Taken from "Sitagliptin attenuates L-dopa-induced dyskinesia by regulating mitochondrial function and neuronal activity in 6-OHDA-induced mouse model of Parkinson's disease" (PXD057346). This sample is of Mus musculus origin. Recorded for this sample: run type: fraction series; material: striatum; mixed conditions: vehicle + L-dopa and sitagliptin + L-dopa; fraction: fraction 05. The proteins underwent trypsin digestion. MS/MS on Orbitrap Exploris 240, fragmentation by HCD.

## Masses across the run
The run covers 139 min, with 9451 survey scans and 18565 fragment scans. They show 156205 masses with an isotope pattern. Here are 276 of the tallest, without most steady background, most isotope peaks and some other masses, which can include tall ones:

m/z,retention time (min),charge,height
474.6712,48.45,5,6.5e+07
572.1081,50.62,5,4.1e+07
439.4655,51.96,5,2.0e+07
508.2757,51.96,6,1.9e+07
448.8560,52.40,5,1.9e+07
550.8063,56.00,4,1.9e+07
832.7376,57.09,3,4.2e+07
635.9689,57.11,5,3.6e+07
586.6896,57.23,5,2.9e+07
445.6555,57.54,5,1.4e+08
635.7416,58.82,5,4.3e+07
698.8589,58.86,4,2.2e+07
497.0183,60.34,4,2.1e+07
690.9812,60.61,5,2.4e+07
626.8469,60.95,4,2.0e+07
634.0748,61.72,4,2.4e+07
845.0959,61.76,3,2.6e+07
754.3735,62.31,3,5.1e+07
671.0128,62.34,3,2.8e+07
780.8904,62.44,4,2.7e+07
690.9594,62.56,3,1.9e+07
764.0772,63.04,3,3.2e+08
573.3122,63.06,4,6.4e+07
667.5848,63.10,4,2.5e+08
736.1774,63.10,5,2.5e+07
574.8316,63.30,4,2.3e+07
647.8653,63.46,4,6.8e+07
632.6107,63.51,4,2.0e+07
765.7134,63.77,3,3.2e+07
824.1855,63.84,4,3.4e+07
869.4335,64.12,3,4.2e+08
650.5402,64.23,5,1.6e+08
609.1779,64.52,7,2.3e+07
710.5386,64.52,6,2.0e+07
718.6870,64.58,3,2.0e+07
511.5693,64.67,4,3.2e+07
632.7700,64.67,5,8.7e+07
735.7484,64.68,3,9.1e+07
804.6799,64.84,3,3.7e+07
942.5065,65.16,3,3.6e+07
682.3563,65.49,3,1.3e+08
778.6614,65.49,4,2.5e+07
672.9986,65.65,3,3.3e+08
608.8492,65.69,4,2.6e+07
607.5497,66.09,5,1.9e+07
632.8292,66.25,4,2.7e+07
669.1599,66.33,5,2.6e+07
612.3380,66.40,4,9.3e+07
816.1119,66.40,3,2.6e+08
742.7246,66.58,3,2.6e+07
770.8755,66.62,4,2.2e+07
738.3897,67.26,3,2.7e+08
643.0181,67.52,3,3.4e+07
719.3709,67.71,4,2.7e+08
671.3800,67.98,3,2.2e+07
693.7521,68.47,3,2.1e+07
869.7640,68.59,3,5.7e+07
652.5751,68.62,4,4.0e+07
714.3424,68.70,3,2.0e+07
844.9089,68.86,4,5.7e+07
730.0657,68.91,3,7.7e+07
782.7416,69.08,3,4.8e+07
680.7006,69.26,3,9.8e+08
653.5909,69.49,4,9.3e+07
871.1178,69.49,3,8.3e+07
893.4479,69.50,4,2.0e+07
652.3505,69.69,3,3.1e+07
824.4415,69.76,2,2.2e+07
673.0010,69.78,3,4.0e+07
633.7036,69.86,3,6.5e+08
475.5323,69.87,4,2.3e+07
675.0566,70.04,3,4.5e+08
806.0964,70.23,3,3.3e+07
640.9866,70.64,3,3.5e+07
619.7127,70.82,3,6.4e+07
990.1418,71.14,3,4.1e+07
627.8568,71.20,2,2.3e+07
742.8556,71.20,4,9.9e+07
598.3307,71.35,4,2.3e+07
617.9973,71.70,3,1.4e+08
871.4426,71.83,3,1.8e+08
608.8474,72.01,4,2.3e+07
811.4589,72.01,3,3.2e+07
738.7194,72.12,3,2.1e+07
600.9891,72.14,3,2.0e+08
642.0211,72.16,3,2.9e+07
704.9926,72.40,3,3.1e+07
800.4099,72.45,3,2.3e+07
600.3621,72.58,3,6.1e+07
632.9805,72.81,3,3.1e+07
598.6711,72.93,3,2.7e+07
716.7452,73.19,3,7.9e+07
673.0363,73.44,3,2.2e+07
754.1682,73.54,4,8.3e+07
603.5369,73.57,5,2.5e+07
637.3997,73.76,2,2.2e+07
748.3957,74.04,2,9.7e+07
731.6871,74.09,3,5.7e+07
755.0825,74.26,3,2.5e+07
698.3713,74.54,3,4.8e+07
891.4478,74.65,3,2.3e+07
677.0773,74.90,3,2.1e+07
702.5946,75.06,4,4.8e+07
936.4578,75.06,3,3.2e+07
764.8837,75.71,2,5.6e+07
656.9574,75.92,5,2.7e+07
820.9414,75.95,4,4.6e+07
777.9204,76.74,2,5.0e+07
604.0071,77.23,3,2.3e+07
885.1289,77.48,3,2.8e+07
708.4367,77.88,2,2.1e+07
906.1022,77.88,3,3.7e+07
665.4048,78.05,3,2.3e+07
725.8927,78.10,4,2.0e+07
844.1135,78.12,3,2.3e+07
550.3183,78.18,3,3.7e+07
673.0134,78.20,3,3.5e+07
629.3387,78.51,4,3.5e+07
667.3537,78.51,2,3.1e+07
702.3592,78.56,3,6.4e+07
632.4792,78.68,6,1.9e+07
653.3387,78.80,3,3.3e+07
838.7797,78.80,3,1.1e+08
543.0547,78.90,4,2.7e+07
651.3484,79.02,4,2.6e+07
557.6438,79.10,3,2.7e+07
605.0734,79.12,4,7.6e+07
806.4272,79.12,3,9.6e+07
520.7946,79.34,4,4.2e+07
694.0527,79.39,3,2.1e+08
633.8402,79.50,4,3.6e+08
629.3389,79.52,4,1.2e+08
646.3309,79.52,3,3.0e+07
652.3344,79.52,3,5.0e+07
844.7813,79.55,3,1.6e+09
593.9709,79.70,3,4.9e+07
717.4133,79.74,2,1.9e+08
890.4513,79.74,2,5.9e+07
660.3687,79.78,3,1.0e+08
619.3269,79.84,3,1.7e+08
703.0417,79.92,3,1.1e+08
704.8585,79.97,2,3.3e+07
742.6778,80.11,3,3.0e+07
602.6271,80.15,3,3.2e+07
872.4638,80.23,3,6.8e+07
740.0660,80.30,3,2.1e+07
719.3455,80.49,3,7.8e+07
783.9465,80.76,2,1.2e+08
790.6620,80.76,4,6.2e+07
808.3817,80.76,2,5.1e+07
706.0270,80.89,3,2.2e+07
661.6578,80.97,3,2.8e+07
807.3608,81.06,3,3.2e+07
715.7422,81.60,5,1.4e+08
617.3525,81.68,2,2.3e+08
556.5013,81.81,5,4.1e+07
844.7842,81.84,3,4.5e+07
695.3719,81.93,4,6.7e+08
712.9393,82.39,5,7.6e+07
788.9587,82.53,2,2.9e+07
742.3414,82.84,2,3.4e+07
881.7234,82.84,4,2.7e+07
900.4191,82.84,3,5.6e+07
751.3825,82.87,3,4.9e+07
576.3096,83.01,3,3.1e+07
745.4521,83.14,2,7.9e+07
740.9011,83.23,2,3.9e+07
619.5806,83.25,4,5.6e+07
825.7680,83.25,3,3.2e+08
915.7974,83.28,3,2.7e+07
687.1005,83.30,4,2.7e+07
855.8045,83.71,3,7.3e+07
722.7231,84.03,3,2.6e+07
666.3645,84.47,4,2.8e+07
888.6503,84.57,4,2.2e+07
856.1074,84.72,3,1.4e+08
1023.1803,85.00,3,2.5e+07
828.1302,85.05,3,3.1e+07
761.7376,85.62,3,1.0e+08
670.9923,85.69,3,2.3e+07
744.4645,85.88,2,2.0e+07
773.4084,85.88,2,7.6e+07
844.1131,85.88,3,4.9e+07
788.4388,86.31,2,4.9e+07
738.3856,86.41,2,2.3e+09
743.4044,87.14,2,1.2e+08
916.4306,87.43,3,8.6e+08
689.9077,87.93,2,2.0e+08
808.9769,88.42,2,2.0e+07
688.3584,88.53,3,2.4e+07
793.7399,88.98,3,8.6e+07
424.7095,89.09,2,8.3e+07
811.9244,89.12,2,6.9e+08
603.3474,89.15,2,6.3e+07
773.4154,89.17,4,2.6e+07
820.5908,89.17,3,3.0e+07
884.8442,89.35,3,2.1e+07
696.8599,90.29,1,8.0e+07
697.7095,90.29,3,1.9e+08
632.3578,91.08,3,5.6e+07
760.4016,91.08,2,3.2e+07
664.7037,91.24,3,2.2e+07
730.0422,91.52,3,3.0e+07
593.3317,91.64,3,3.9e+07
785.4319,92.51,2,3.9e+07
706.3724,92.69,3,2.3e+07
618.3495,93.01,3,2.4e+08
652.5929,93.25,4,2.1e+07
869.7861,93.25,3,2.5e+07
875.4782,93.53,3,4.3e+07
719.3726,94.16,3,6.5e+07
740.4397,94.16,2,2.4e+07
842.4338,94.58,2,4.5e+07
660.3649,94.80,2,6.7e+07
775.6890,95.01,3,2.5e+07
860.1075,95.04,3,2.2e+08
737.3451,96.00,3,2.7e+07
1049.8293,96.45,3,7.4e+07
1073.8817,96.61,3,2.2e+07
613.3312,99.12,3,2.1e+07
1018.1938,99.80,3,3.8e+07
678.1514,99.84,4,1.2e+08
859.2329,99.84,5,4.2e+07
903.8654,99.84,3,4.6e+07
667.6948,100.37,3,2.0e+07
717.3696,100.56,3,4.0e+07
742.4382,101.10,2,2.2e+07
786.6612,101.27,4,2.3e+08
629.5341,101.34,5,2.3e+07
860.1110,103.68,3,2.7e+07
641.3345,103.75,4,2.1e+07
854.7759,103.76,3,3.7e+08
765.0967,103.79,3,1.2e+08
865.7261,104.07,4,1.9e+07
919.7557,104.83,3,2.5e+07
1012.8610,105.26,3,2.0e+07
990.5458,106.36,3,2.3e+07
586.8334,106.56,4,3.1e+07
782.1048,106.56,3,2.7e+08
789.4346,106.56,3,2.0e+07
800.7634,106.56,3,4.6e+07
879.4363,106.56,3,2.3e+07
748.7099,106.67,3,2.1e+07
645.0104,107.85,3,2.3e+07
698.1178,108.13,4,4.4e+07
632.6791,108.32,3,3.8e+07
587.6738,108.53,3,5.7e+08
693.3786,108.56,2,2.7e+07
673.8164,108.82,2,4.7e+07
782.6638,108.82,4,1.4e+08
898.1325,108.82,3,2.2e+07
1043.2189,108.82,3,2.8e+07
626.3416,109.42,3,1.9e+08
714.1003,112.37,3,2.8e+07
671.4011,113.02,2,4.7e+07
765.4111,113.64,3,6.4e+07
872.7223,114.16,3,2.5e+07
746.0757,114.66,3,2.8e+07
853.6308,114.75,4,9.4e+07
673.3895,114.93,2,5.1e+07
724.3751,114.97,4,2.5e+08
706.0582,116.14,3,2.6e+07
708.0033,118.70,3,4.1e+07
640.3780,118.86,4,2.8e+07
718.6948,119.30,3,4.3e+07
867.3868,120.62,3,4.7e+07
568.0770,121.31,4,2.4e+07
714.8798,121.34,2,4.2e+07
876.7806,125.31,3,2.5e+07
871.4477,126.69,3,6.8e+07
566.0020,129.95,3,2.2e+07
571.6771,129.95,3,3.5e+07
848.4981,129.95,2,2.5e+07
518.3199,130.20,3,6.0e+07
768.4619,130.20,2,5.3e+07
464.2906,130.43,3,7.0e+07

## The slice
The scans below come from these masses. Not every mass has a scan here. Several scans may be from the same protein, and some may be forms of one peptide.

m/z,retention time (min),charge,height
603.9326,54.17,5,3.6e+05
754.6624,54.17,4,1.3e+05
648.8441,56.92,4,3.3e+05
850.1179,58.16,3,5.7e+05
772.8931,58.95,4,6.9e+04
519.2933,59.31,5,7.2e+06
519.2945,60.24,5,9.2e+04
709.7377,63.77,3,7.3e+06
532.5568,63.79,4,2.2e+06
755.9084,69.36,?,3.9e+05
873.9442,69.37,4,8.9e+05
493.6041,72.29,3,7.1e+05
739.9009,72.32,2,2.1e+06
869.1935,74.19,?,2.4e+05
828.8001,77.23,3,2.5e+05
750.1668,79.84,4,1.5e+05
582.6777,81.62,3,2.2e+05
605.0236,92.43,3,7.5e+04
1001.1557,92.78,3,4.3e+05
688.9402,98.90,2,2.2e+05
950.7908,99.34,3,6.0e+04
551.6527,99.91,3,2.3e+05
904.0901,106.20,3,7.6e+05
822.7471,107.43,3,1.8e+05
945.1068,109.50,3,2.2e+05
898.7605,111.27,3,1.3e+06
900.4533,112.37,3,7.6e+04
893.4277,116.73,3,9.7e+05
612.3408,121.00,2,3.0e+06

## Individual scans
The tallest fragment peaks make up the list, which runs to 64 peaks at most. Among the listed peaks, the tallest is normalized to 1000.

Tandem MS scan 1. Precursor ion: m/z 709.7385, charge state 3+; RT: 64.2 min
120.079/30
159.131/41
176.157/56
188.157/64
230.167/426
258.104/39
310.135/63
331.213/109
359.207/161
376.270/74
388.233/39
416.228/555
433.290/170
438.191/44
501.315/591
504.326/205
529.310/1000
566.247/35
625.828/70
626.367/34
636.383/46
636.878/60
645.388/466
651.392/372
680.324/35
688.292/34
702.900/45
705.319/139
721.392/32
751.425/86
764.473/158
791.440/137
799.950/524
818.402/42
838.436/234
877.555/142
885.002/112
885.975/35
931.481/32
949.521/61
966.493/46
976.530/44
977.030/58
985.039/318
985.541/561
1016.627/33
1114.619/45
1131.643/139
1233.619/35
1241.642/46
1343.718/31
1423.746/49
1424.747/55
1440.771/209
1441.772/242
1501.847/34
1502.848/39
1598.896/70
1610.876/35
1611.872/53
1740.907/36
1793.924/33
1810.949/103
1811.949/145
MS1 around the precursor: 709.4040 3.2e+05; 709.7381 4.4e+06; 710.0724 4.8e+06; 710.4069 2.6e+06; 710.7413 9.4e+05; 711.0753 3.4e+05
Peak assignments: 376.270 y1; 433.290 y2; 504.326 y3; 651.392 y4; 764.473 y5; 877.555 y6; 645.388 y9^2; 702.900 y10^2; 1501.847 y11; 751.425 y11^2; 1598.896 y12; 799.950 y12^2; 885.002 y14^2; 359.207 b1; 416.228 b2; 529.310 b3; 626.367 b4; 838.436 b6; 966.493 b7; 625.828 b9^2; 1016.627 y7-NH3; 636.878 y9-NH3^2; 791.440 y12-NH3^2; 1233.619 b9-NH3; 331.213 a1; 388.233 a2; 501.315 a3; 310.135 internal PPD; 438.191 internal PPDQ; 566.247 internal PPDQQ; 120.079 imm F; 230.167 whole tag; 1502.848 y11 isotope
Match: (tmt)-EGIPPDQQRLIFAGK(tmt), probability 0.99

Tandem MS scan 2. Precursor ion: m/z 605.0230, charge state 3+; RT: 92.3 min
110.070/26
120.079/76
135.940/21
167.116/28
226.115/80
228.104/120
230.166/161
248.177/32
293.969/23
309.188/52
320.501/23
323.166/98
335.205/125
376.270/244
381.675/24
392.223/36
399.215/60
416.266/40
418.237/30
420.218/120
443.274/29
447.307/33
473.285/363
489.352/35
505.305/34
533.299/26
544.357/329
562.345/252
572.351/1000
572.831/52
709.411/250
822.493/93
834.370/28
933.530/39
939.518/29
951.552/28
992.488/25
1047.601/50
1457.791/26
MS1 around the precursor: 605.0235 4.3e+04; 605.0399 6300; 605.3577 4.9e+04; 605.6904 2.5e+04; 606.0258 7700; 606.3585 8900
Peak assignments: 376.270 y1; 562.345 y2; 709.411 y3; 822.493 y4; 1047.601 y6; 572.831 y7^2; 416.266 b2; 473.285 b3; 572.351 b4; 933.530 y5-NH3; 544.357 a4; 226.115 internal PQ; 323.166 internal PPQ; 420.218 internal PPPQ; 533.299 internal PPPQI; 120.079 imm F; 230.166 whole tag
Match: (tmt)-VSGVPPPQIFWK(tmt), probability 0.99

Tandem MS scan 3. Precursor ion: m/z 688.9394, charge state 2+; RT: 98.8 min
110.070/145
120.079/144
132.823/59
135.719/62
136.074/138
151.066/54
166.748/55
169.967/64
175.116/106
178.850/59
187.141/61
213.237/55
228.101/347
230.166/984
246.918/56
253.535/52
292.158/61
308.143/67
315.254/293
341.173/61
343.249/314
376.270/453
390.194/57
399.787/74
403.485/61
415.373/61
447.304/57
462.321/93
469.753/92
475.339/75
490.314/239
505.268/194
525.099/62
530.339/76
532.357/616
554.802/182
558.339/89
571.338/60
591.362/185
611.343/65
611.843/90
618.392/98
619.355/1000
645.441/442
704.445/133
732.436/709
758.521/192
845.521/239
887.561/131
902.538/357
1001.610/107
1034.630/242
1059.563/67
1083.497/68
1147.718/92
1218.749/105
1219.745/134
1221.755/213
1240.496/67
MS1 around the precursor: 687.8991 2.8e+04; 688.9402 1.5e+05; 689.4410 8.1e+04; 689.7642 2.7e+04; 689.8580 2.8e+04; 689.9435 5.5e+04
Peak assignments: 376.270 y1; 475.339 y2; 532.357 y3; 645.441 y4; 758.521 y5; 887.561 y6; 1034.630 y7; 343.249 b1; 490.314 b2; 619.355 b3; 732.436 b4; 845.521 b5; 902.538 b6; 1001.610 b7; 315.254 a1; 462.321 a2; 591.362 a3; 704.445 a4; 390.194 internal FEI; 120.079 imm F; 230.166 whole tag
Match: (tmt)-LFEIIGVK(tmt), probability 0.99

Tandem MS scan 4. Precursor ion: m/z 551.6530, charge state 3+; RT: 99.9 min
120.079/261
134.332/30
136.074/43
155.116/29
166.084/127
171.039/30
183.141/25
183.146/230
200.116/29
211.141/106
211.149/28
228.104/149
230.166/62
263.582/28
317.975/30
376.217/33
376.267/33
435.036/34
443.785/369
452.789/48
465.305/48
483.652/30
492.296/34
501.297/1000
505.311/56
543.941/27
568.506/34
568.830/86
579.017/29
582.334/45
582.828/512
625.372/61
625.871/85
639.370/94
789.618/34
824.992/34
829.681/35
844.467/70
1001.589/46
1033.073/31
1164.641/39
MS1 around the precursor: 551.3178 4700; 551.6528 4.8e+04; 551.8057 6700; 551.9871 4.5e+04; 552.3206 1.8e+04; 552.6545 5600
Peak assignments: 166.084 y1; 376.217 y3; 443.785 b4^2; 1001.589 b5; 501.297 b5^2; 1164.641 b6; 582.828 b6^2; 639.370 b7^2; 492.296 b5-H2O^2; 183.146 internal IP-CO; 211.141 internal IP; 120.079 imm F; 136.074 imm Y; 230.166 whole tag
Match: (tmt)-AK(tmt)IDN(deam)YIPIF, probability 0.98

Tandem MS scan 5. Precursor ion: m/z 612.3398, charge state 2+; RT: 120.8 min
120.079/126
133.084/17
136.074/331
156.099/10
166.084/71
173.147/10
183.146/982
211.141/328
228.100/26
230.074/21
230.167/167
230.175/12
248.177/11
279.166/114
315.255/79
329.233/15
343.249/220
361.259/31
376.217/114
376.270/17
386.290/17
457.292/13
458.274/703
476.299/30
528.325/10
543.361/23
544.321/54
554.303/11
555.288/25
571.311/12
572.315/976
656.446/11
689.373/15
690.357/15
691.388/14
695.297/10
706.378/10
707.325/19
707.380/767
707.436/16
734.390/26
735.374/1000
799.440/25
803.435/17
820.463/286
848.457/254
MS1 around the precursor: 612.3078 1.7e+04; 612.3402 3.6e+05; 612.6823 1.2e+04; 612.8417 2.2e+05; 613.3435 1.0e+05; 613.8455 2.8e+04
Relative to scan 4, this peptide measures about 429.27 Da lighter. The peaks in common include scan 4's y1 and y3. Moved by the same mass: that scan's b5 to 572.315 (b3 here), b6 to 735.374 (b4 here).
Peak assignments: 166.084 y1; 279.166 y2; 376.217 y3; 343.249 b1; 458.274 b2; 572.315 b3; 735.374 b4; 848.457 b5; 554.303 b3-H2O; 555.288 b3-NH3; 315.255 a1; 544.321 a3; 707.380 a4; 820.463 a5; 183.146 internal IP-CO; 211.141 internal IP; 230.074 internal DN; 120.079 imm F; 136.074 imm Y; 230.167 whole tag
Match: (tmt)-IDNYIPIF, probability 0.99

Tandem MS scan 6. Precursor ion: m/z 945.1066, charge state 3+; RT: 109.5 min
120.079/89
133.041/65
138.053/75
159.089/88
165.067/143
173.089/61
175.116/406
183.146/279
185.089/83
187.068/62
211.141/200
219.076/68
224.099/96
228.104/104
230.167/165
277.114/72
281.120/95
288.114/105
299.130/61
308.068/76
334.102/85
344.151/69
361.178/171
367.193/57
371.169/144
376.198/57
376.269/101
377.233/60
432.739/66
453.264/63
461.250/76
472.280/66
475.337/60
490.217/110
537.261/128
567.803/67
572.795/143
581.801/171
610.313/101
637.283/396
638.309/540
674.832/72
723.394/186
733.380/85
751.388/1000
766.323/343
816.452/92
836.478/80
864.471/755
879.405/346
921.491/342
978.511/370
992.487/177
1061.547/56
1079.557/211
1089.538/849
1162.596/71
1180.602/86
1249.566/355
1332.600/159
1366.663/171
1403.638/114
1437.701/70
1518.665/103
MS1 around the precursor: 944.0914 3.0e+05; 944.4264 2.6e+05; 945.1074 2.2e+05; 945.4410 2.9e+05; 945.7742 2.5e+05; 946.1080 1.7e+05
Peak assignments: 175.116 y1; 361.178 y3; 490.217 y4; 637.283 y5; 766.323 y6; 879.405 y7; 992.487 y8; 1089.538 y9; 1249.566 y10; 377.233 b1; 537.261 b2; 638.309 b3; 751.388 b4; 864.471 b5; 921.491 b6; 978.511 b7; 1079.557 b8; 1180.602 b9; 1366.663 b11; 1437.701 b12; 344.151 y3-NH3; 1332.600 y11-CH4SO; 1403.638 y12-CH4SO; 1518.665 y13-CH4SO; 733.380 b4-H2O; 1061.547 b8-H2O; 1162.596 b9-H2O; 610.313 a3; 723.394 a4; 836.478 a5; 173.089 internal TA; 183.146 internal PI-CO; 187.068 internal AD; 211.141 internal PI; 219.076 internal AM(ox); 277.114 internal EF; 288.114 internal TAD; 308.068 internal M(ox)C(cam); 334.102 internal DAM(ox); 371.169 internal C(cam)PI; 453.264 internal PILE; 120.079 imm F; 133.041 imm C(cam); 230.167 whole tag
Match: (tmt)-FC(cam)TLLGGTTADAM(ox)C(cam)PILEFEADR, probability 0.99

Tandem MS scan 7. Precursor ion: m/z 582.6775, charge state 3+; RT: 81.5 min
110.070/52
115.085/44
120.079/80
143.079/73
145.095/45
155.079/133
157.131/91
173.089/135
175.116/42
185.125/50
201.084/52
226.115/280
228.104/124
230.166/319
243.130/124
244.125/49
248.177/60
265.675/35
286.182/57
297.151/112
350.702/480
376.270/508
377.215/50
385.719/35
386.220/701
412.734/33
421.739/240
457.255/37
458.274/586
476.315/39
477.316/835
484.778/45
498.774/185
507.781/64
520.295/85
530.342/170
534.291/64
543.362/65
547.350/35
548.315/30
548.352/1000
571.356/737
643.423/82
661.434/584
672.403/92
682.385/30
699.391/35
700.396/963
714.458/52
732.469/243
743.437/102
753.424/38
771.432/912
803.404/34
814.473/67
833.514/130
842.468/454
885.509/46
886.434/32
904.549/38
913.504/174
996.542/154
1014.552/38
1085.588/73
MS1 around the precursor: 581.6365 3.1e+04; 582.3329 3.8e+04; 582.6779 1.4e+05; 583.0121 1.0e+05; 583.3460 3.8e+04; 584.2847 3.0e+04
Peak assignments: 376.270 y1; 477.316 y2; 548.352 y3; 661.434 y4; 732.469 y5; 833.514 y6; 904.549 y7; 458.274 b1; 571.356 b2; 286.182 b2^2; 700.396 b3; 350.702 b3^2; 771.432 b4; 386.220 b4^2; 842.468 b5; 421.739 b5^2; 913.504 b6; 457.255 b6^2; 1014.552 b7; 507.781 b7^2; 1085.588 b8; 530.342 y3-H2O; 265.675 y3-H2O^2; 643.423 y4-H2O; 714.458 y5-H2O; 682.385 b3-H2O; 753.424 b4-H2O; 377.215 b4-H2O^2; 412.734 b5-H2O^2; 996.542 b7-H2O; 498.774 b7-H2O^2; 534.291 b8-H2O^2; 543.362 a2; 672.403 a3; 743.437 a4; 814.473 a5; 885.509 a6; 115.085 internal AA-CO; 143.079 internal AA; 145.095 internal AT-CO; 155.079 internal AT-H2O; 157.131 internal AL-CO; 173.089 internal AT; 185.125 internal AL; 201.084 internal EA; 226.115 internal AAT-H2O; 243.130 internal LE; 244.125 internal AAT; 230.166 whole tag
Match: (tmt)-K(succ)LEAAATALATK(tmt), probability 0.90

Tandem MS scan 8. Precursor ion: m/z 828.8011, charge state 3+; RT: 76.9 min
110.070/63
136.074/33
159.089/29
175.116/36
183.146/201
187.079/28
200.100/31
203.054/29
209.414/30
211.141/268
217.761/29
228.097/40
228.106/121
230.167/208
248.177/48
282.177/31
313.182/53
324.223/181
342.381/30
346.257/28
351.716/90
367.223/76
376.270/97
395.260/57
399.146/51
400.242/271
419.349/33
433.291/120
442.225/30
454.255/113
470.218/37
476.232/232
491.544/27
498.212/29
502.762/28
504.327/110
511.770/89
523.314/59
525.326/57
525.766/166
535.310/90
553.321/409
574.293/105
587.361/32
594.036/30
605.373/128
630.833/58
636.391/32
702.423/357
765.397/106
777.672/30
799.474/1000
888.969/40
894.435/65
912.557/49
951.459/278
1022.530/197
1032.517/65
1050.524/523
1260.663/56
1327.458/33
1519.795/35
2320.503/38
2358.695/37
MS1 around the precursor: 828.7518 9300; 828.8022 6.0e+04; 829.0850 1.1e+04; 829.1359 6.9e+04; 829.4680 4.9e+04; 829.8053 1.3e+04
Peak assignments: 376.270 y1; 433.291 y2; 504.327 y3; 605.373 y4; 702.423 y5; 351.716 y5^2; 799.474 y6; 400.242 y6^2; 912.557 y7; 367.223 b1; 454.255 b2; 553.321 b3; 765.397 b5; 894.435 b6; 951.459 b7; 476.232 b7^2; 1050.524 b8; 525.766 b8^2; 574.293 b9^2; 1260.663 b10; 630.833 b10^2; 587.361 y4-H2O; 535.310 b3-H2O; 1032.517 b8-H2O; 525.326 a3; 1022.530 a8; 183.146 internal PL-CO; 200.100 internal AQ; 211.141 internal PL; 313.182 internal LAQ; 324.223 internal PLL; 395.260 internal PLLA; 399.146 internal PDEG; 498.212 internal PDEGV; 523.314 internal PLLAQ; 110.070 imm H; 230.167 whole tag
Match: (tmt)-HSVPDEGVPLLAQLPPTAGK(tmt), probability 0.99

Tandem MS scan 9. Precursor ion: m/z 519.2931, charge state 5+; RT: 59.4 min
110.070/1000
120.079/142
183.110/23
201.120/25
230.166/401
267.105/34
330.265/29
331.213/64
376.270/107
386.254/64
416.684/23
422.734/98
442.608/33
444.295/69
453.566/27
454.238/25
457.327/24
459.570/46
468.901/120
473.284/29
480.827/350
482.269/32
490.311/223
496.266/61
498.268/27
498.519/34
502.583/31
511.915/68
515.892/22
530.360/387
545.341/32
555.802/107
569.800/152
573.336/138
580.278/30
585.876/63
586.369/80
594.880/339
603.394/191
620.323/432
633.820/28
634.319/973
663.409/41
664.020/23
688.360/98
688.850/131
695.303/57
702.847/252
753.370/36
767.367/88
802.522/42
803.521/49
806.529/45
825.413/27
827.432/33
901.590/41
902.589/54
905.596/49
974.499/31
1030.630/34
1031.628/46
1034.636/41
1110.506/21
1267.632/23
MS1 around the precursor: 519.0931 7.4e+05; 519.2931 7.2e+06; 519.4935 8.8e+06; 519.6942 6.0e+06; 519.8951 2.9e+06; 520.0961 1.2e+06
Peak assignments: 376.270 y1; 490.311 y2; 603.394 y3; 480.827 y4^2; 530.360 y5^2; 594.880 y6^2; 663.409 y7^2; 442.608 y7^3; 331.213 b1; 444.295 b2; 573.336 b3; 688.360 b4; 422.734 b5^2; 496.266 b6^2; 569.800 b7^2; 1267.632 b8; 634.319 b8^2; 702.847 b9^2; 468.901 b9^3; 767.367 b10^2; 511.915 b10^3; 664.020 b12^3; 473.284 y2-NH3; 586.369 y3-NH3; 585.876 y6-H2O^2; 827.432 b5-NH3; 974.499 b6-NH3; 545.341 a3; 515.892 precursor-NH3^5; 267.105 internal EH; 457.327 internal VK(tmt); 580.278 internal RFFE; 110.070 imm H; 120.079 imm F; 230.166 whole tag
Match: (tmt)-TLEDRFFEHEVK(tmt)LNK(tmt), probability 0.99

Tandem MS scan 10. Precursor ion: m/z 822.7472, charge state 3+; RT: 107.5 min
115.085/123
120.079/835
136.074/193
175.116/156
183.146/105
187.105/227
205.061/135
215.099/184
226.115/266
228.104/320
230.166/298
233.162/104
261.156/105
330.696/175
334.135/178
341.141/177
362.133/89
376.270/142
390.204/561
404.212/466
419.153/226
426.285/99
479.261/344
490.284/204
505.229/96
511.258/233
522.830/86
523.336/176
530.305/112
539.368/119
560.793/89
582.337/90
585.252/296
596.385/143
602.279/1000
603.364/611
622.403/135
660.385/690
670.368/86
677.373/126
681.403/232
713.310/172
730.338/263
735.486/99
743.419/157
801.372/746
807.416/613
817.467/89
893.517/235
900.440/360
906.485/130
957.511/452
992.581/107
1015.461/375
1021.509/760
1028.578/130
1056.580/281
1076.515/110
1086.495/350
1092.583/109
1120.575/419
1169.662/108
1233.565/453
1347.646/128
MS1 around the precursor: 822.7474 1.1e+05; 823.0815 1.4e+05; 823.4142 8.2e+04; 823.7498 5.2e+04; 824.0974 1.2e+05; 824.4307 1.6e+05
Peak assignments: 175.116 y1; 390.204 y3; 505.229 y4; 602.279 y5; 730.338 y6; 801.372 y7; 900.440 y8; 1015.461 y9; 1086.495 y10; 1233.565 y11; 490.284 b2; 603.364 b3; 660.385 b4; 807.416 b5; 906.485 b6; 1021.509 b7; 1120.575 b8; 585.252 y5-NH3; 713.310 y6-NH3; 426.285 b2-CH4SO; 539.368 b3-CH4SO; 596.385 b4-CH4SO; 743.419 b5-CH4SO; 957.511 b7-CH4SO; 1056.580 b8-CH4SO; 1169.662 b9-CH4SO; 1092.583 a8; 187.105 internal VD-CO; 205.061 internal GM(ox); 215.099 internal VD; 226.115 internal QP; 233.162 internal IF-CO; 261.156 internal IF; 334.135 internal FAD; 341.141 internal QPD; 362.133 internal M(ox)VD; 419.153 internal GM(ox)VD; 120.079 imm F; 230.166 whole tag
Match: (tmt)-M(ox)LIGM(ox)VDVIFADVAQPDQSR, probability 0.99

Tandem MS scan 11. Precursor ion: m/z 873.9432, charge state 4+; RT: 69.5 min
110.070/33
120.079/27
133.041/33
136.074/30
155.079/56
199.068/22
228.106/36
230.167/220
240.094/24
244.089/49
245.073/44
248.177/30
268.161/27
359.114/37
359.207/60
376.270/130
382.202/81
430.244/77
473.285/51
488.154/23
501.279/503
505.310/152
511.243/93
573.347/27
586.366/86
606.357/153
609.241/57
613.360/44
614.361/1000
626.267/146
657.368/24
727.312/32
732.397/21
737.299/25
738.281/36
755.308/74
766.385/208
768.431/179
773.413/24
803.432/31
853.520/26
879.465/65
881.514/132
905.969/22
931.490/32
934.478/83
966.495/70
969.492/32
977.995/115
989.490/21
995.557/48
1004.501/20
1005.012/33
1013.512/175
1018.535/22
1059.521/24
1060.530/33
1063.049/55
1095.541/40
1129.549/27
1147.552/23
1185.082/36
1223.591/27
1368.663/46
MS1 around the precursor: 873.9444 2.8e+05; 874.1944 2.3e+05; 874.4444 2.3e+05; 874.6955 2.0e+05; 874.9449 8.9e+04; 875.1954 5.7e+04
Peak assignments: 376.270 y1; 505.310 y2; 606.357 y3; 766.385 y4; 879.465 y5; 966.495 y6; 1095.541 y7; 1223.591 y8; 905.969 y11^2; 934.478 y12^2; 977.995 y13^2; 1013.512 y14^2; 1063.049 y15^2; 1185.082 y17^2; 359.207 b1; 430.244 b2; 501.279 b3; 614.361 b4; 768.431 b6; 881.514 b7; 995.557 b8; 1368.663 b11; 1004.501 y14-H2O^2; 473.285 a3; 586.366 a4; 853.520 a7; 155.079 internal PG; 244.089 internal NE; 245.073 internal ED; 268.161 internal IPG; 359.114 internal NED; 382.202 internal PGLN; 488.154 internal NEDE; 511.243 internal PGLNE; 573.347 internal ASGK(tmt); 626.267 internal PGLNED; 133.041 imm C(cam); 230.167 whole tag; 1005.012 y14-H2O^2 isotope
Match: (tmt)-EAAIPGLNEDEVASGK(tmt)TEQESLC(cam)TEK(tmt), probability 0.99

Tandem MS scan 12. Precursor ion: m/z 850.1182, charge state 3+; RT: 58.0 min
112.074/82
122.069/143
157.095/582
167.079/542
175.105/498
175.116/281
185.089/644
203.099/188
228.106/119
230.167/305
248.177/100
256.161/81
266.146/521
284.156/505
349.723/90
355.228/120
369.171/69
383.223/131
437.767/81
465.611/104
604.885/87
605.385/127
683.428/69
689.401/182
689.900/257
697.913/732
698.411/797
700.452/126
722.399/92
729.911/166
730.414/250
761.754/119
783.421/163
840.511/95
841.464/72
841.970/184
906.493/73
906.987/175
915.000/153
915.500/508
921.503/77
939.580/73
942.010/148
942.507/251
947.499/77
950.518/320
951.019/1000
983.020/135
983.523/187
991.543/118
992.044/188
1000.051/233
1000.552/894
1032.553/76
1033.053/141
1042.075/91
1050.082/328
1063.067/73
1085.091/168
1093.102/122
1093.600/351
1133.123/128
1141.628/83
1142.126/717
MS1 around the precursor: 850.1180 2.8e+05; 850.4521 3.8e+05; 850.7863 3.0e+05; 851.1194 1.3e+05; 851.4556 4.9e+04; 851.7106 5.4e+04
Peak assignments: -
Match: not identified

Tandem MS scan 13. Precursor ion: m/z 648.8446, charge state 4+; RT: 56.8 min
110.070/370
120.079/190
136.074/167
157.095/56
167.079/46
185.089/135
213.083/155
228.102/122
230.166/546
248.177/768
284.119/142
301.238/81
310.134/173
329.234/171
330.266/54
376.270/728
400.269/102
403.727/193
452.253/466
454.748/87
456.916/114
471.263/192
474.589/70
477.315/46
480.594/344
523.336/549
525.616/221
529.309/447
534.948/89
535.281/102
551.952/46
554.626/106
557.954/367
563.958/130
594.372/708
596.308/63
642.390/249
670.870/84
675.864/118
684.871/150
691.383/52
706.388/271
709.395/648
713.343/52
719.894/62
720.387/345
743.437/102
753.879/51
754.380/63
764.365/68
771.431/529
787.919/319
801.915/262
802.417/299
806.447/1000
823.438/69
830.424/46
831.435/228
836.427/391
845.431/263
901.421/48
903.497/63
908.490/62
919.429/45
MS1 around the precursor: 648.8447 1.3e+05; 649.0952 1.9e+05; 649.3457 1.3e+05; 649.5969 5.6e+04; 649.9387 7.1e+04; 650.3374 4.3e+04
Peak assignments: -
Match: unassigned

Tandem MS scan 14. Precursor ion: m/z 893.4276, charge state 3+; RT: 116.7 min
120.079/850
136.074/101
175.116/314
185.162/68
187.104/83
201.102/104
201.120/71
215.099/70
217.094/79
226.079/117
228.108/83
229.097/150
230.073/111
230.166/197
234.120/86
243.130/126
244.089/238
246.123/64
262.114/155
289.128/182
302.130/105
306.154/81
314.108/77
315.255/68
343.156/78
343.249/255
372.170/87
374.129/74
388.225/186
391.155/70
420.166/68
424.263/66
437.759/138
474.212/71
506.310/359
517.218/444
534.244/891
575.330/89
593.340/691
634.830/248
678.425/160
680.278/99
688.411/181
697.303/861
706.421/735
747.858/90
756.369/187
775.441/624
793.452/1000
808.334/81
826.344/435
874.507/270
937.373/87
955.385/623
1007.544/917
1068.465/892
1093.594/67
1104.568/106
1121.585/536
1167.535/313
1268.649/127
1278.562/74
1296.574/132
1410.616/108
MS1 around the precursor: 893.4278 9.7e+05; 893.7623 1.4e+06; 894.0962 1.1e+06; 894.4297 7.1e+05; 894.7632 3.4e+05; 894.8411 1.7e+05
Peak assignments: 175.116 y1; 306.154 y2; 534.244 y4; 697.303 y5; 826.344 y6; 955.385 y7; 1068.465 y8; 1167.535 y9; 1296.574 y10; 1410.616 y11; 343.249 b1; 506.310 b2; 593.340 b3; 706.421 b4; 793.452 b5; 1007.544 b7; 1121.585 b8; 1268.649 b9; 289.128 y2-NH3; 420.166 y3-NH3; 517.218 y4-NH3; 680.278 y5-NH3; 808.334 y6-H2O; 937.373 y7-H2O; 1278.562 y10-H2O; 575.330 b3-H2O; 688.411 b4-H2O; 775.441 b5-H2O; 874.507 b6-H2O; 1104.568 b8-NH3; 315.255 a1; 678.425 a4; 1093.594 a8; 187.104 internal SV; 201.102 internal PM-CO; 201.120 internal SL; 215.099 internal VD; 226.079 internal NE-H2O; 229.097 internal PM; 230.073 internal DN; 234.120 internal NF-CO; 243.130 internal LE; 244.089 internal NE; 262.114 internal NF; 302.130 internal SVD; 343.156 internal NEV; 372.170 internal LEE; 391.155 internal FNE; 120.079 imm F; 136.074 imm Y; 230.166 whole tag
Match: (tmt)-LYSLSVDNFNEVLEEYPMMR, probability 0.99

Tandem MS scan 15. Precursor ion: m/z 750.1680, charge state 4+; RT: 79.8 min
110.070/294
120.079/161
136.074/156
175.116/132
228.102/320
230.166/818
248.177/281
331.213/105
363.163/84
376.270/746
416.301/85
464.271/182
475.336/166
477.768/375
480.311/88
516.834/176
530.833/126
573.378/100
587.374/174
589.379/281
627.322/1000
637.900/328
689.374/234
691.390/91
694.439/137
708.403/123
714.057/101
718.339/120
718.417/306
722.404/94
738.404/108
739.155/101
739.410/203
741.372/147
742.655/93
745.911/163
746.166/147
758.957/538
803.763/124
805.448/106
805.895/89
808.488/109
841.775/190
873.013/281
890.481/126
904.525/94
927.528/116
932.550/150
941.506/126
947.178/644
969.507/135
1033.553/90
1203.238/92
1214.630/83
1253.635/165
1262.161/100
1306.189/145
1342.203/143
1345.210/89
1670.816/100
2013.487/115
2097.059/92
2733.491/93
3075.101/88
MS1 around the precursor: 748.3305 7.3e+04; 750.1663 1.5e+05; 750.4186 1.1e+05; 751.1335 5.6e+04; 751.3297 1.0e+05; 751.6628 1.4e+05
Peak assignments: 376.270 y1; 475.336 y2; 589.379 y3; 718.417 y4; 932.550 y6; 1253.635 y9; 627.322 y9^2; 741.372 y11^2; 805.895 y12^2; 969.507 y15^2; 331.213 b1; 480.311 b5^2; 530.833 b6^2; 587.374 b7^2; 637.900 b8^2; 694.439 b9^2; 758.957 b10^2; 808.488 b11^2; 873.013 b12^2; 1033.553 b15^2; 1262.161 b19^2; 416.301 a2; 745.911 precursor-NH3^4; 230.166 whole tag; 746.166 precursor-NH3^4 isotope
Match: (tmt)-TLTGK(tmt)TITLEVEPSDTIENVK(tmt) plus a sodium ion in place of a proton (+21.982 Da), site not determined, probability 0.90

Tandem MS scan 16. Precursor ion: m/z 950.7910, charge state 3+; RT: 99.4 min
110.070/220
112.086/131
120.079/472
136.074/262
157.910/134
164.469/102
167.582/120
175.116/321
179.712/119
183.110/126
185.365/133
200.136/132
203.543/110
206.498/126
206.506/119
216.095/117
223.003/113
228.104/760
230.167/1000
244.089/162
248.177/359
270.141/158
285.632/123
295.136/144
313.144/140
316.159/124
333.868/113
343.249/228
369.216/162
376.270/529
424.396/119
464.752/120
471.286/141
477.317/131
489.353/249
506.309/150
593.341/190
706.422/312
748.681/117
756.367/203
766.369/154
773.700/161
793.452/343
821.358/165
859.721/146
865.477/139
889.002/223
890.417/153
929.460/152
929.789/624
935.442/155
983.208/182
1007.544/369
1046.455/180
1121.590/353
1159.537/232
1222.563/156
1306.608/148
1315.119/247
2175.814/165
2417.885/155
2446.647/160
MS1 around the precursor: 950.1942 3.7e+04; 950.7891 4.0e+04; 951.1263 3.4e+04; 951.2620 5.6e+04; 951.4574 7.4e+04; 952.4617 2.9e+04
Peak assignments: 175.116 y1; 343.249 b1; 506.309 b2; 593.341 b3; 706.422 b4; 793.452 b5; 1007.544 b7; 1121.590 b8; 929.460 precursor-CH4SO^3; 112.086 imm R-NH3; 120.079 imm F; 136.074 imm Y; 230.167 whole tag
Match: (tmt)-LYSLSVDNFNEVLEEYPM(ox)MRR, probability 0.50 or (tmt)-LYSLSVDNFNEVLEEYPMM(ox)RR, probability 0.40
Localization is not certain.

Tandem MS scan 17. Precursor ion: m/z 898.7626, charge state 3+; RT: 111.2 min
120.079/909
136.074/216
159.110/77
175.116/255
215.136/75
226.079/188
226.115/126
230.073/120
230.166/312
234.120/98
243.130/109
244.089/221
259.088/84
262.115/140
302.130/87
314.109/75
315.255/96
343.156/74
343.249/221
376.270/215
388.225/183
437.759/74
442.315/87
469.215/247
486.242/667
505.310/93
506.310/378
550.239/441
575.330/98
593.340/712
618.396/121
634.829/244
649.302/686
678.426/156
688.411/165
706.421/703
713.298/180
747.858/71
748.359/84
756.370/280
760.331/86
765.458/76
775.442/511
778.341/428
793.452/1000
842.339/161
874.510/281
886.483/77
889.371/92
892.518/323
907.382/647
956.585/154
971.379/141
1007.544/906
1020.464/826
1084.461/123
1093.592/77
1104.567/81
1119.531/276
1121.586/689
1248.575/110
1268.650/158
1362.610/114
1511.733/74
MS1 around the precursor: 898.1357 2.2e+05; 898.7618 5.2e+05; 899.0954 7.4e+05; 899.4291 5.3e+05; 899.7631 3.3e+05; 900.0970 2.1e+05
Against scan 14, the neutral mass is about 16.01 Da heavier. Shared peaks include scan 14's b2, b3, b4, b5, b7, b8, b9 and y1. Shifted by that mass: scan 14's y4 to 550.239, y5 to 713.298, y6 to 842.339, y7 to 971.379, y8 to 1084.461.
Peak assignments: 175.116 y1; 550.239 y4; 713.298 y5; 842.339 y6; 971.379 y7; 1084.461 y8; 343.249 b1; 506.310 b2; 593.340 b3; 706.421 b4; 793.452 b5; 892.518 b6; 1007.544 b7; 1121.586 b8; 1268.650 b9; 1511.733 b11; 486.242 y4-CH4SO; 649.302 y5-CH4SO; 907.382 y7-CH4SO; 1020.464 y8-CH4SO; 1119.531 y9-CH4SO; 1248.575 y10-CH4SO; 1362.610 y11-CH4SO; 778.341 y12-H2O^2; 575.330 b3-H2O; 688.411 b4-H2O; 775.442 b5-H2O; 874.510 b6-H2O; 1104.567 b8-NH3; 315.255 a1; 678.426 a4; 765.458 a5; 1093.592 a8; 215.136 internal LE-CO; 226.079 internal NE-H2O; 230.073 internal DN; 234.120 internal NF-CO; 243.130 internal LE; 244.089 internal NE; 259.088 internal EE; 262.115 internal NF; 302.130 internal SVD; 343.156 internal NEV; 120.079 imm F; 136.074 imm Y; 230.166 whole tag
Match: (tmt)-LYSLSVDNFNEVLEEYPMM(ox)R, probability 0.50 or (tmt)-LYSLSVDNFNEVLEEYPM(ox)MR, probability 0.50
Localization is not certain.

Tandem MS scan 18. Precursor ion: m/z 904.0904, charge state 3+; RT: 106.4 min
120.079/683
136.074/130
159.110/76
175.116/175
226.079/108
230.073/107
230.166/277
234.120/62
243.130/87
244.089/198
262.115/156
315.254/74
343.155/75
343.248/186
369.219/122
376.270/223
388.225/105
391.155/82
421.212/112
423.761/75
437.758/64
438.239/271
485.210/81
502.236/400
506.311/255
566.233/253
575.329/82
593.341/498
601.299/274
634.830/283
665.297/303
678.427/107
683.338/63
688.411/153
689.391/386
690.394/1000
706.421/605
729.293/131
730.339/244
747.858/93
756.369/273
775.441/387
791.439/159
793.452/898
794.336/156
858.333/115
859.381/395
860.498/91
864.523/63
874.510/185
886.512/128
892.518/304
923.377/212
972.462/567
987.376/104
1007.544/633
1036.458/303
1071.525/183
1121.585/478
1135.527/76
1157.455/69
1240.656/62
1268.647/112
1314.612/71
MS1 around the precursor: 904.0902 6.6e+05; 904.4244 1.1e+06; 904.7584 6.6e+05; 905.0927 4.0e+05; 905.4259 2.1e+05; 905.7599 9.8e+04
Compared with scan 14, the neutral mass is about 31.99 Da heavier. Shared peaks include that scan's b2, b3, b4, b5, b7, b8, b9 and y1. Moved by the same mass: scan 14's y4 to 566.233, y5 to 729.293, y6 to 858.333, y7 to 987.376.
Peak assignments: 175.116 y1; 566.233 y4; 729.293 y5; 858.333 y6; 987.376 y7; 343.248 b1; 506.311 b2; 593.341 b3; 706.421 b4; 793.452 b5; 892.518 b6; 1007.544 b7; 1121.585 b8; 1268.647 b9; 502.236 y4-CH4SO; 665.297 y5-CH4SO; 794.336 y6-CH4SO; 923.377 y7-CH4SO; 1036.458 y8-CH4SO; 1135.527 y9-CH4SO; 575.329 b3-H2O; 688.411 b4-H2O; 775.441 b5-H2O; 874.510 b6-H2O; 315.254 a1; 678.427 a4; 864.523 a6; 1240.656 a9; 226.079 internal NE-H2O; 230.073 internal DN; 234.120 internal NF-CO; 243.130 internal LE; 244.089 internal NE; 262.115 internal NF; 343.155 internal NEV; 391.155 internal FNE; 120.079 imm F; 136.074 imm Y; 230.166 whole tag
Match: (tmt)-LYSLSVDNFNEVLEEYPM(ox)M(ox)R, probability 0.99

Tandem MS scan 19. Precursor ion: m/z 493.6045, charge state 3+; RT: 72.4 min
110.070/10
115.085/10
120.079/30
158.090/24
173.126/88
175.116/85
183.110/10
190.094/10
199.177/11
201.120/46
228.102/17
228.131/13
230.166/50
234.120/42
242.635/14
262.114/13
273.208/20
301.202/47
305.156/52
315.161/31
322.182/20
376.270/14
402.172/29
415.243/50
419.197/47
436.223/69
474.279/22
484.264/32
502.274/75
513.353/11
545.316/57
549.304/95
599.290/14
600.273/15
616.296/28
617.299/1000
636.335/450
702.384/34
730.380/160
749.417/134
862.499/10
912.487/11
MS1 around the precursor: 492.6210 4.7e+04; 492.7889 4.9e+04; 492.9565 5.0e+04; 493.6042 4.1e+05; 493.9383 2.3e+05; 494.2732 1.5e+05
Peak assignments: 175.116 y1; 322.182 y2; 436.223 y3; 549.304 y4; 636.335 y5; 749.417 y6; 862.499 y7; 301.202 b1; 415.243 b2; 502.274 b3; 617.299 b4; 730.380 b5; 158.090 y1-NH3; 305.156 y2-NH3; 419.197 y3-NH3; 484.264 b3-H2O; 599.290 b4-H2O; 600.273 b4-NH3; 912.487 b7-H2O; 273.208 a1; 474.279 a3; 702.384 a5; 173.126 internal IS-CO; 183.110 internal IS-H2O; 201.120 internal IS; 228.131 internal LN; 234.120 internal NF-CO; 262.114 internal NF; 315.161 internal SLN; 120.079 imm F; 230.166 whole tag
Match: (tmt)-ANSDIISLNFR, probability 0.99

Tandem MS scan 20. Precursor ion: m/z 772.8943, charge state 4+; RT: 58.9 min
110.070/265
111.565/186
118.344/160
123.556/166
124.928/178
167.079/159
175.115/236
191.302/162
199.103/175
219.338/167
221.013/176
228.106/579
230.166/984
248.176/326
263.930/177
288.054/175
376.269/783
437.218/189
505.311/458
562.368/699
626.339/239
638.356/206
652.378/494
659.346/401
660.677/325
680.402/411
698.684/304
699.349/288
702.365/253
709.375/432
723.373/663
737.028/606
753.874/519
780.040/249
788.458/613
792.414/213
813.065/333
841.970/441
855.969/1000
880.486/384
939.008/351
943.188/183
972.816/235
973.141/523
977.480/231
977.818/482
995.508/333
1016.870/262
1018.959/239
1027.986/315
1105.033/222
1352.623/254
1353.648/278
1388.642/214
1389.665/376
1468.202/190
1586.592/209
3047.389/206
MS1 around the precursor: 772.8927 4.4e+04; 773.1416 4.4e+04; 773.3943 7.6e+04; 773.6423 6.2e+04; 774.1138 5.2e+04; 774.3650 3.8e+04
Peak assignments: -
Match: no reliable match

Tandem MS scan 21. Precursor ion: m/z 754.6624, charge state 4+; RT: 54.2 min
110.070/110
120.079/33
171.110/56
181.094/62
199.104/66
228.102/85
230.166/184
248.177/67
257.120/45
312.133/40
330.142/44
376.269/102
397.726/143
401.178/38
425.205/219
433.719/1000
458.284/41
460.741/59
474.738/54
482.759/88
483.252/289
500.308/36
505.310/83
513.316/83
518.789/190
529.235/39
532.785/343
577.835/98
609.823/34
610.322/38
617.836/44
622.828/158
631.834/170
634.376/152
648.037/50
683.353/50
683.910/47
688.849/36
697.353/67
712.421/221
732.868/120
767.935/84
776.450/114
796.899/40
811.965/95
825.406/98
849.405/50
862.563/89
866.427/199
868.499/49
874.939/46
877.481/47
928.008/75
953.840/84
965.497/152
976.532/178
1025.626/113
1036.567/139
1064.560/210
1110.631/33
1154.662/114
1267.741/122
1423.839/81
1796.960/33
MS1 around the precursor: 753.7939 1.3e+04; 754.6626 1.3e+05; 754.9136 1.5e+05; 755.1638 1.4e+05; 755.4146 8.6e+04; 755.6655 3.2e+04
Peak assignments: 376.269 y1; 505.310 y2; 862.563 y3; 1025.626 y4; 513.316 y4^2; 1154.662 y5; 577.835 y5^2; 1267.741 y6; 634.376 y6^2; 683.910 y7^2; 1423.839 y8; 712.421 y8^2; 776.450 y9^2; 811.965 y10^2; 877.481 y11^2; 928.008 y12^2; 976.532 y13^2; 500.308 b2; 866.427 b5; 433.719 b5^2; 965.497 b6; 483.252 b6^2; 1064.560 b7; 532.785 b7^2; 631.834 b9^2; 697.353 b10^2; 732.868 b11^2; 796.899 b12^2; 825.406 b13^2; 874.939 b14^2; 767.935 y9-NH3^2; 849.405 b5-NH3; 425.205 b5-NH3^2; 474.738 b6-NH3^2; 622.828 b9-H2O^2; 1036.567 a7; 171.110 internal PT-CO; 181.094 internal PT-H2O; 199.104 internal PT; 257.120 internal AQG; 312.133 internal PTM-H2O; 330.142 internal PTM; 401.178 internal PTMA; 529.235 internal PTMAQ; 110.070 imm H; 230.166 whole tag
Match: (tmt)-NRHNDVVPTMAQGVIEYK(tmt)EK(tmt), probability 0.99

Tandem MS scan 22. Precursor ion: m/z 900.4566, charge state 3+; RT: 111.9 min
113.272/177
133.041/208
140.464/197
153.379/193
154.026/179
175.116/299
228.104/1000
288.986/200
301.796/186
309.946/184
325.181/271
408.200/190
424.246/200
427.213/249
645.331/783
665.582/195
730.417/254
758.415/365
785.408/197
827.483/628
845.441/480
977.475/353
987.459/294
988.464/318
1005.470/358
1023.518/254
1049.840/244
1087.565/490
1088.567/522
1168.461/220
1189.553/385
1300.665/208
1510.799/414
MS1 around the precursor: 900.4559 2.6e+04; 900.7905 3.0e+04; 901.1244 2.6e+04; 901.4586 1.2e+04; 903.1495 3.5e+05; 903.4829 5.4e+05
Peak assignments: 175.116 y1; 827.483 y7; 1087.565 y9; 1300.665 y11; 1510.799 y13; 645.331 b4; 758.415 b5; 845.441 b6; 1005.470 b7; 1189.553 b9; 987.459 b7-H2O; 730.417 a5; 977.475 a7; 325.181 internal PLN; 424.246 internal PLNV; 427.213 internal EPVT; 133.041 imm C(cam); 988.464 b7-H2O isotope; 1088.567 y9 isotope
Match: (tmt)-SVDNLSC(cam)PSPLNVMEPVTELIR, probability 0.90

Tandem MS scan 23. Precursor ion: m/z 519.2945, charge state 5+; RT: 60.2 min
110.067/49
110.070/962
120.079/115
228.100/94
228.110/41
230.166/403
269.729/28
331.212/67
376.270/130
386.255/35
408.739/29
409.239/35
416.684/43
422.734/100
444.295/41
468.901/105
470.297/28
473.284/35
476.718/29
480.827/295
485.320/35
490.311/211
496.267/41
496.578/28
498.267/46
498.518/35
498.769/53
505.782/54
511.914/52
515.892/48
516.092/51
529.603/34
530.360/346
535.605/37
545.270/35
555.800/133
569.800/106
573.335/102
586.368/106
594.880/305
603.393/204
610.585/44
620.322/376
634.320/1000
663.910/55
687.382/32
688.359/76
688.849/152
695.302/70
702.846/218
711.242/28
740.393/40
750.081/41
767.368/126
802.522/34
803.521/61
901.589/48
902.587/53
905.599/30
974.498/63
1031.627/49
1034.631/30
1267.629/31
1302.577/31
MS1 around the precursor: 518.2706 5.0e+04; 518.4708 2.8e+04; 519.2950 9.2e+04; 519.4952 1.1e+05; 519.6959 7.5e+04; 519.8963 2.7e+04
The same precursor as scan 9. The peaks in common include that scan's b10^2, b10^3, y1, y2, y3, y4^2, y5^2 and y6^2.
Peak assignments: 376.270 y1; 490.311 y2; 603.393 y3; 480.827 y4^2; 530.360 y5^2; 594.880 y6^2; 331.212 b1; 444.295 b2; 573.335 b3; 688.359 b4; 422.734 b5^2; 496.267 b6^2; 569.800 b7^2; 1267.629 b8; 634.320 b8^2; 702.846 b9^2; 468.901 b9^3; 767.368 b10^2; 511.914 b10^3; 473.284 y2-NH3; 586.368 y3-NH3; 974.498 b6-NH3; 515.892 precursor-NH3^5; 110.070 imm H; 120.079 imm F; 230.166 whole tag; 516.092 precursor-NH3^5 isotope
Match: (tmt)-TLEDRFFEHEVK(tmt)LNK(tmt), probability 0.99

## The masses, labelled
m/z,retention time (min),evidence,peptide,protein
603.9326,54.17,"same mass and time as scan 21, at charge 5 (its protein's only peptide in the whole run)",(tmt)-NRHNDVVPTMAQGVIEYK(tmt)EK(tmt),Pdk3 (rests on one peptide)
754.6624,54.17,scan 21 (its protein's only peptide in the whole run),(tmt)-NRHNDVVPTMAQGVIEYK(tmt)EK(tmt),Pdk3 (rests on one peptide)
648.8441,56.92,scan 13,unknown,-
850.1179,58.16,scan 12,unknown,-
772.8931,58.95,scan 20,unknown,-
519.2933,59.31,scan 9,(tmt)-TLEDRFFEHEVK(tmt)LNK(tmt),Atp6v0d1
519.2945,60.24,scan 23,(tmt)-TLEDRFFEHEVK(tmt)LNK(tmt),Atp6v0d1
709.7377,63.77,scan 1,(tmt)-EGIPPDQQRLIFAGK(tmt),Rps27a (or a close relative)
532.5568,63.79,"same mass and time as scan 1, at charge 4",(tmt)-EGIPPDQQRLIFAGK(tmt),Rps27a (or a close relative)
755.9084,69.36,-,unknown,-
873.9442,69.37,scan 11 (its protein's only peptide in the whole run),(tmt)-EAAIPGLNEDEVASGK(tmt)TEQESLC(cam)TEK(tmt),Nasp (rests on one peptide)
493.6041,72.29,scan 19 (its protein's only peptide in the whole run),(tmt)-ANSDIISLNFR,Fam110b (rests on one peptide)
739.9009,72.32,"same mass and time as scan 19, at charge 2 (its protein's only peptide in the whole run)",(tmt)-ANSDIISLNFR,Fam110b (rests on one peptide)
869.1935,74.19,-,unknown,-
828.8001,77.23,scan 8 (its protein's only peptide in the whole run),(tmt)-HSVPDEGVPLLAQLPPTAGK(tmt),Tfip11 (rests on one peptide)
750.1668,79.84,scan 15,(tmt)-TLTGK(tmt)TITLEVEPSDTIENVK(tmt) with a sodium ion in place of a proton (+21.982 Da) (unlocalised),Rps27a (or a close relative)
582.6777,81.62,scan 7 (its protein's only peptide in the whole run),(tmt)-K(succ)LEAAATALATK(tmt),Rpl4 (rests on one peptide)
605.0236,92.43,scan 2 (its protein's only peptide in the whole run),(tmt)-VSGVPPPQIFWK(tmt),Palld (rests on one peptide)
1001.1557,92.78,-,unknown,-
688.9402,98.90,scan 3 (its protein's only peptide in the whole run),(tmt)-LFEIIGVK(tmt),Tnfrsf21 (rests on one peptide)
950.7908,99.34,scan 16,(tmt)-LYSLSVDNFNEVLEEYPM(ox)MRR (site uncertain),Hcn2 (or a close relative)
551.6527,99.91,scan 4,(tmt)-AK(tmt)IDN(deam)YIPIF,Atp6v0d1
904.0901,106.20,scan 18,(tmt)-LYSLSVDNFNEVLEEYPM(ox)M(ox)R,Hcn2 (or a close relative)
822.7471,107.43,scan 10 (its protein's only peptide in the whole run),(tmt)-M(ox)LIGM(ox)VDVIFADVAQPDQSR,Fbll1 (rests on one peptide)
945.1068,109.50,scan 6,(tmt)-FC(cam)TLLGGTTADAM(ox)C(cam)PILEFEADR,Atp6v0d1
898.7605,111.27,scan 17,(tmt)-LYSLSVDNFNEVLEEYPMM(ox)R (site uncertain),Hcn2 (or a close relative)
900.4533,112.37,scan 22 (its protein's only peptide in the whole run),(tmt)-SVDNLSC(cam)PSPLNVMEPVTELIR,Itprid2 (rests on one peptide)
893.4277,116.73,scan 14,(tmt)-LYSLSVDNFNEVLEEYPMMR,Hcn2 (or a close relative)
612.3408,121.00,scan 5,(tmt)-IDNYIPIF,Atp6v0d1

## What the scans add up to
- Scans 1 and 15: 2 peptides of Ubiquitin-ribosomal protein eS31 fusion protein (Rps27a, P62983). These scans cover residues 7-27 and 34-48 of its 156 residues. Each could also come from a close relative.
- Scans 4, 5, 6, 9 and 23: 4 peptides of V-type proton ATPase subunit d 1 (Atp6v0d1, P51863). These scans cover residues 196-218, 289-303 and 342-351 of its 351 residues.
- Scans 14, 16, 17 and 18: 2 peptides of Potassium/sodium hyperpolarization-activated cyclic nucleotide-gated channel 2 (Hcn2, O88703). These scans cover residues 603-623 of its 863 residues. Each could also come from a close relative.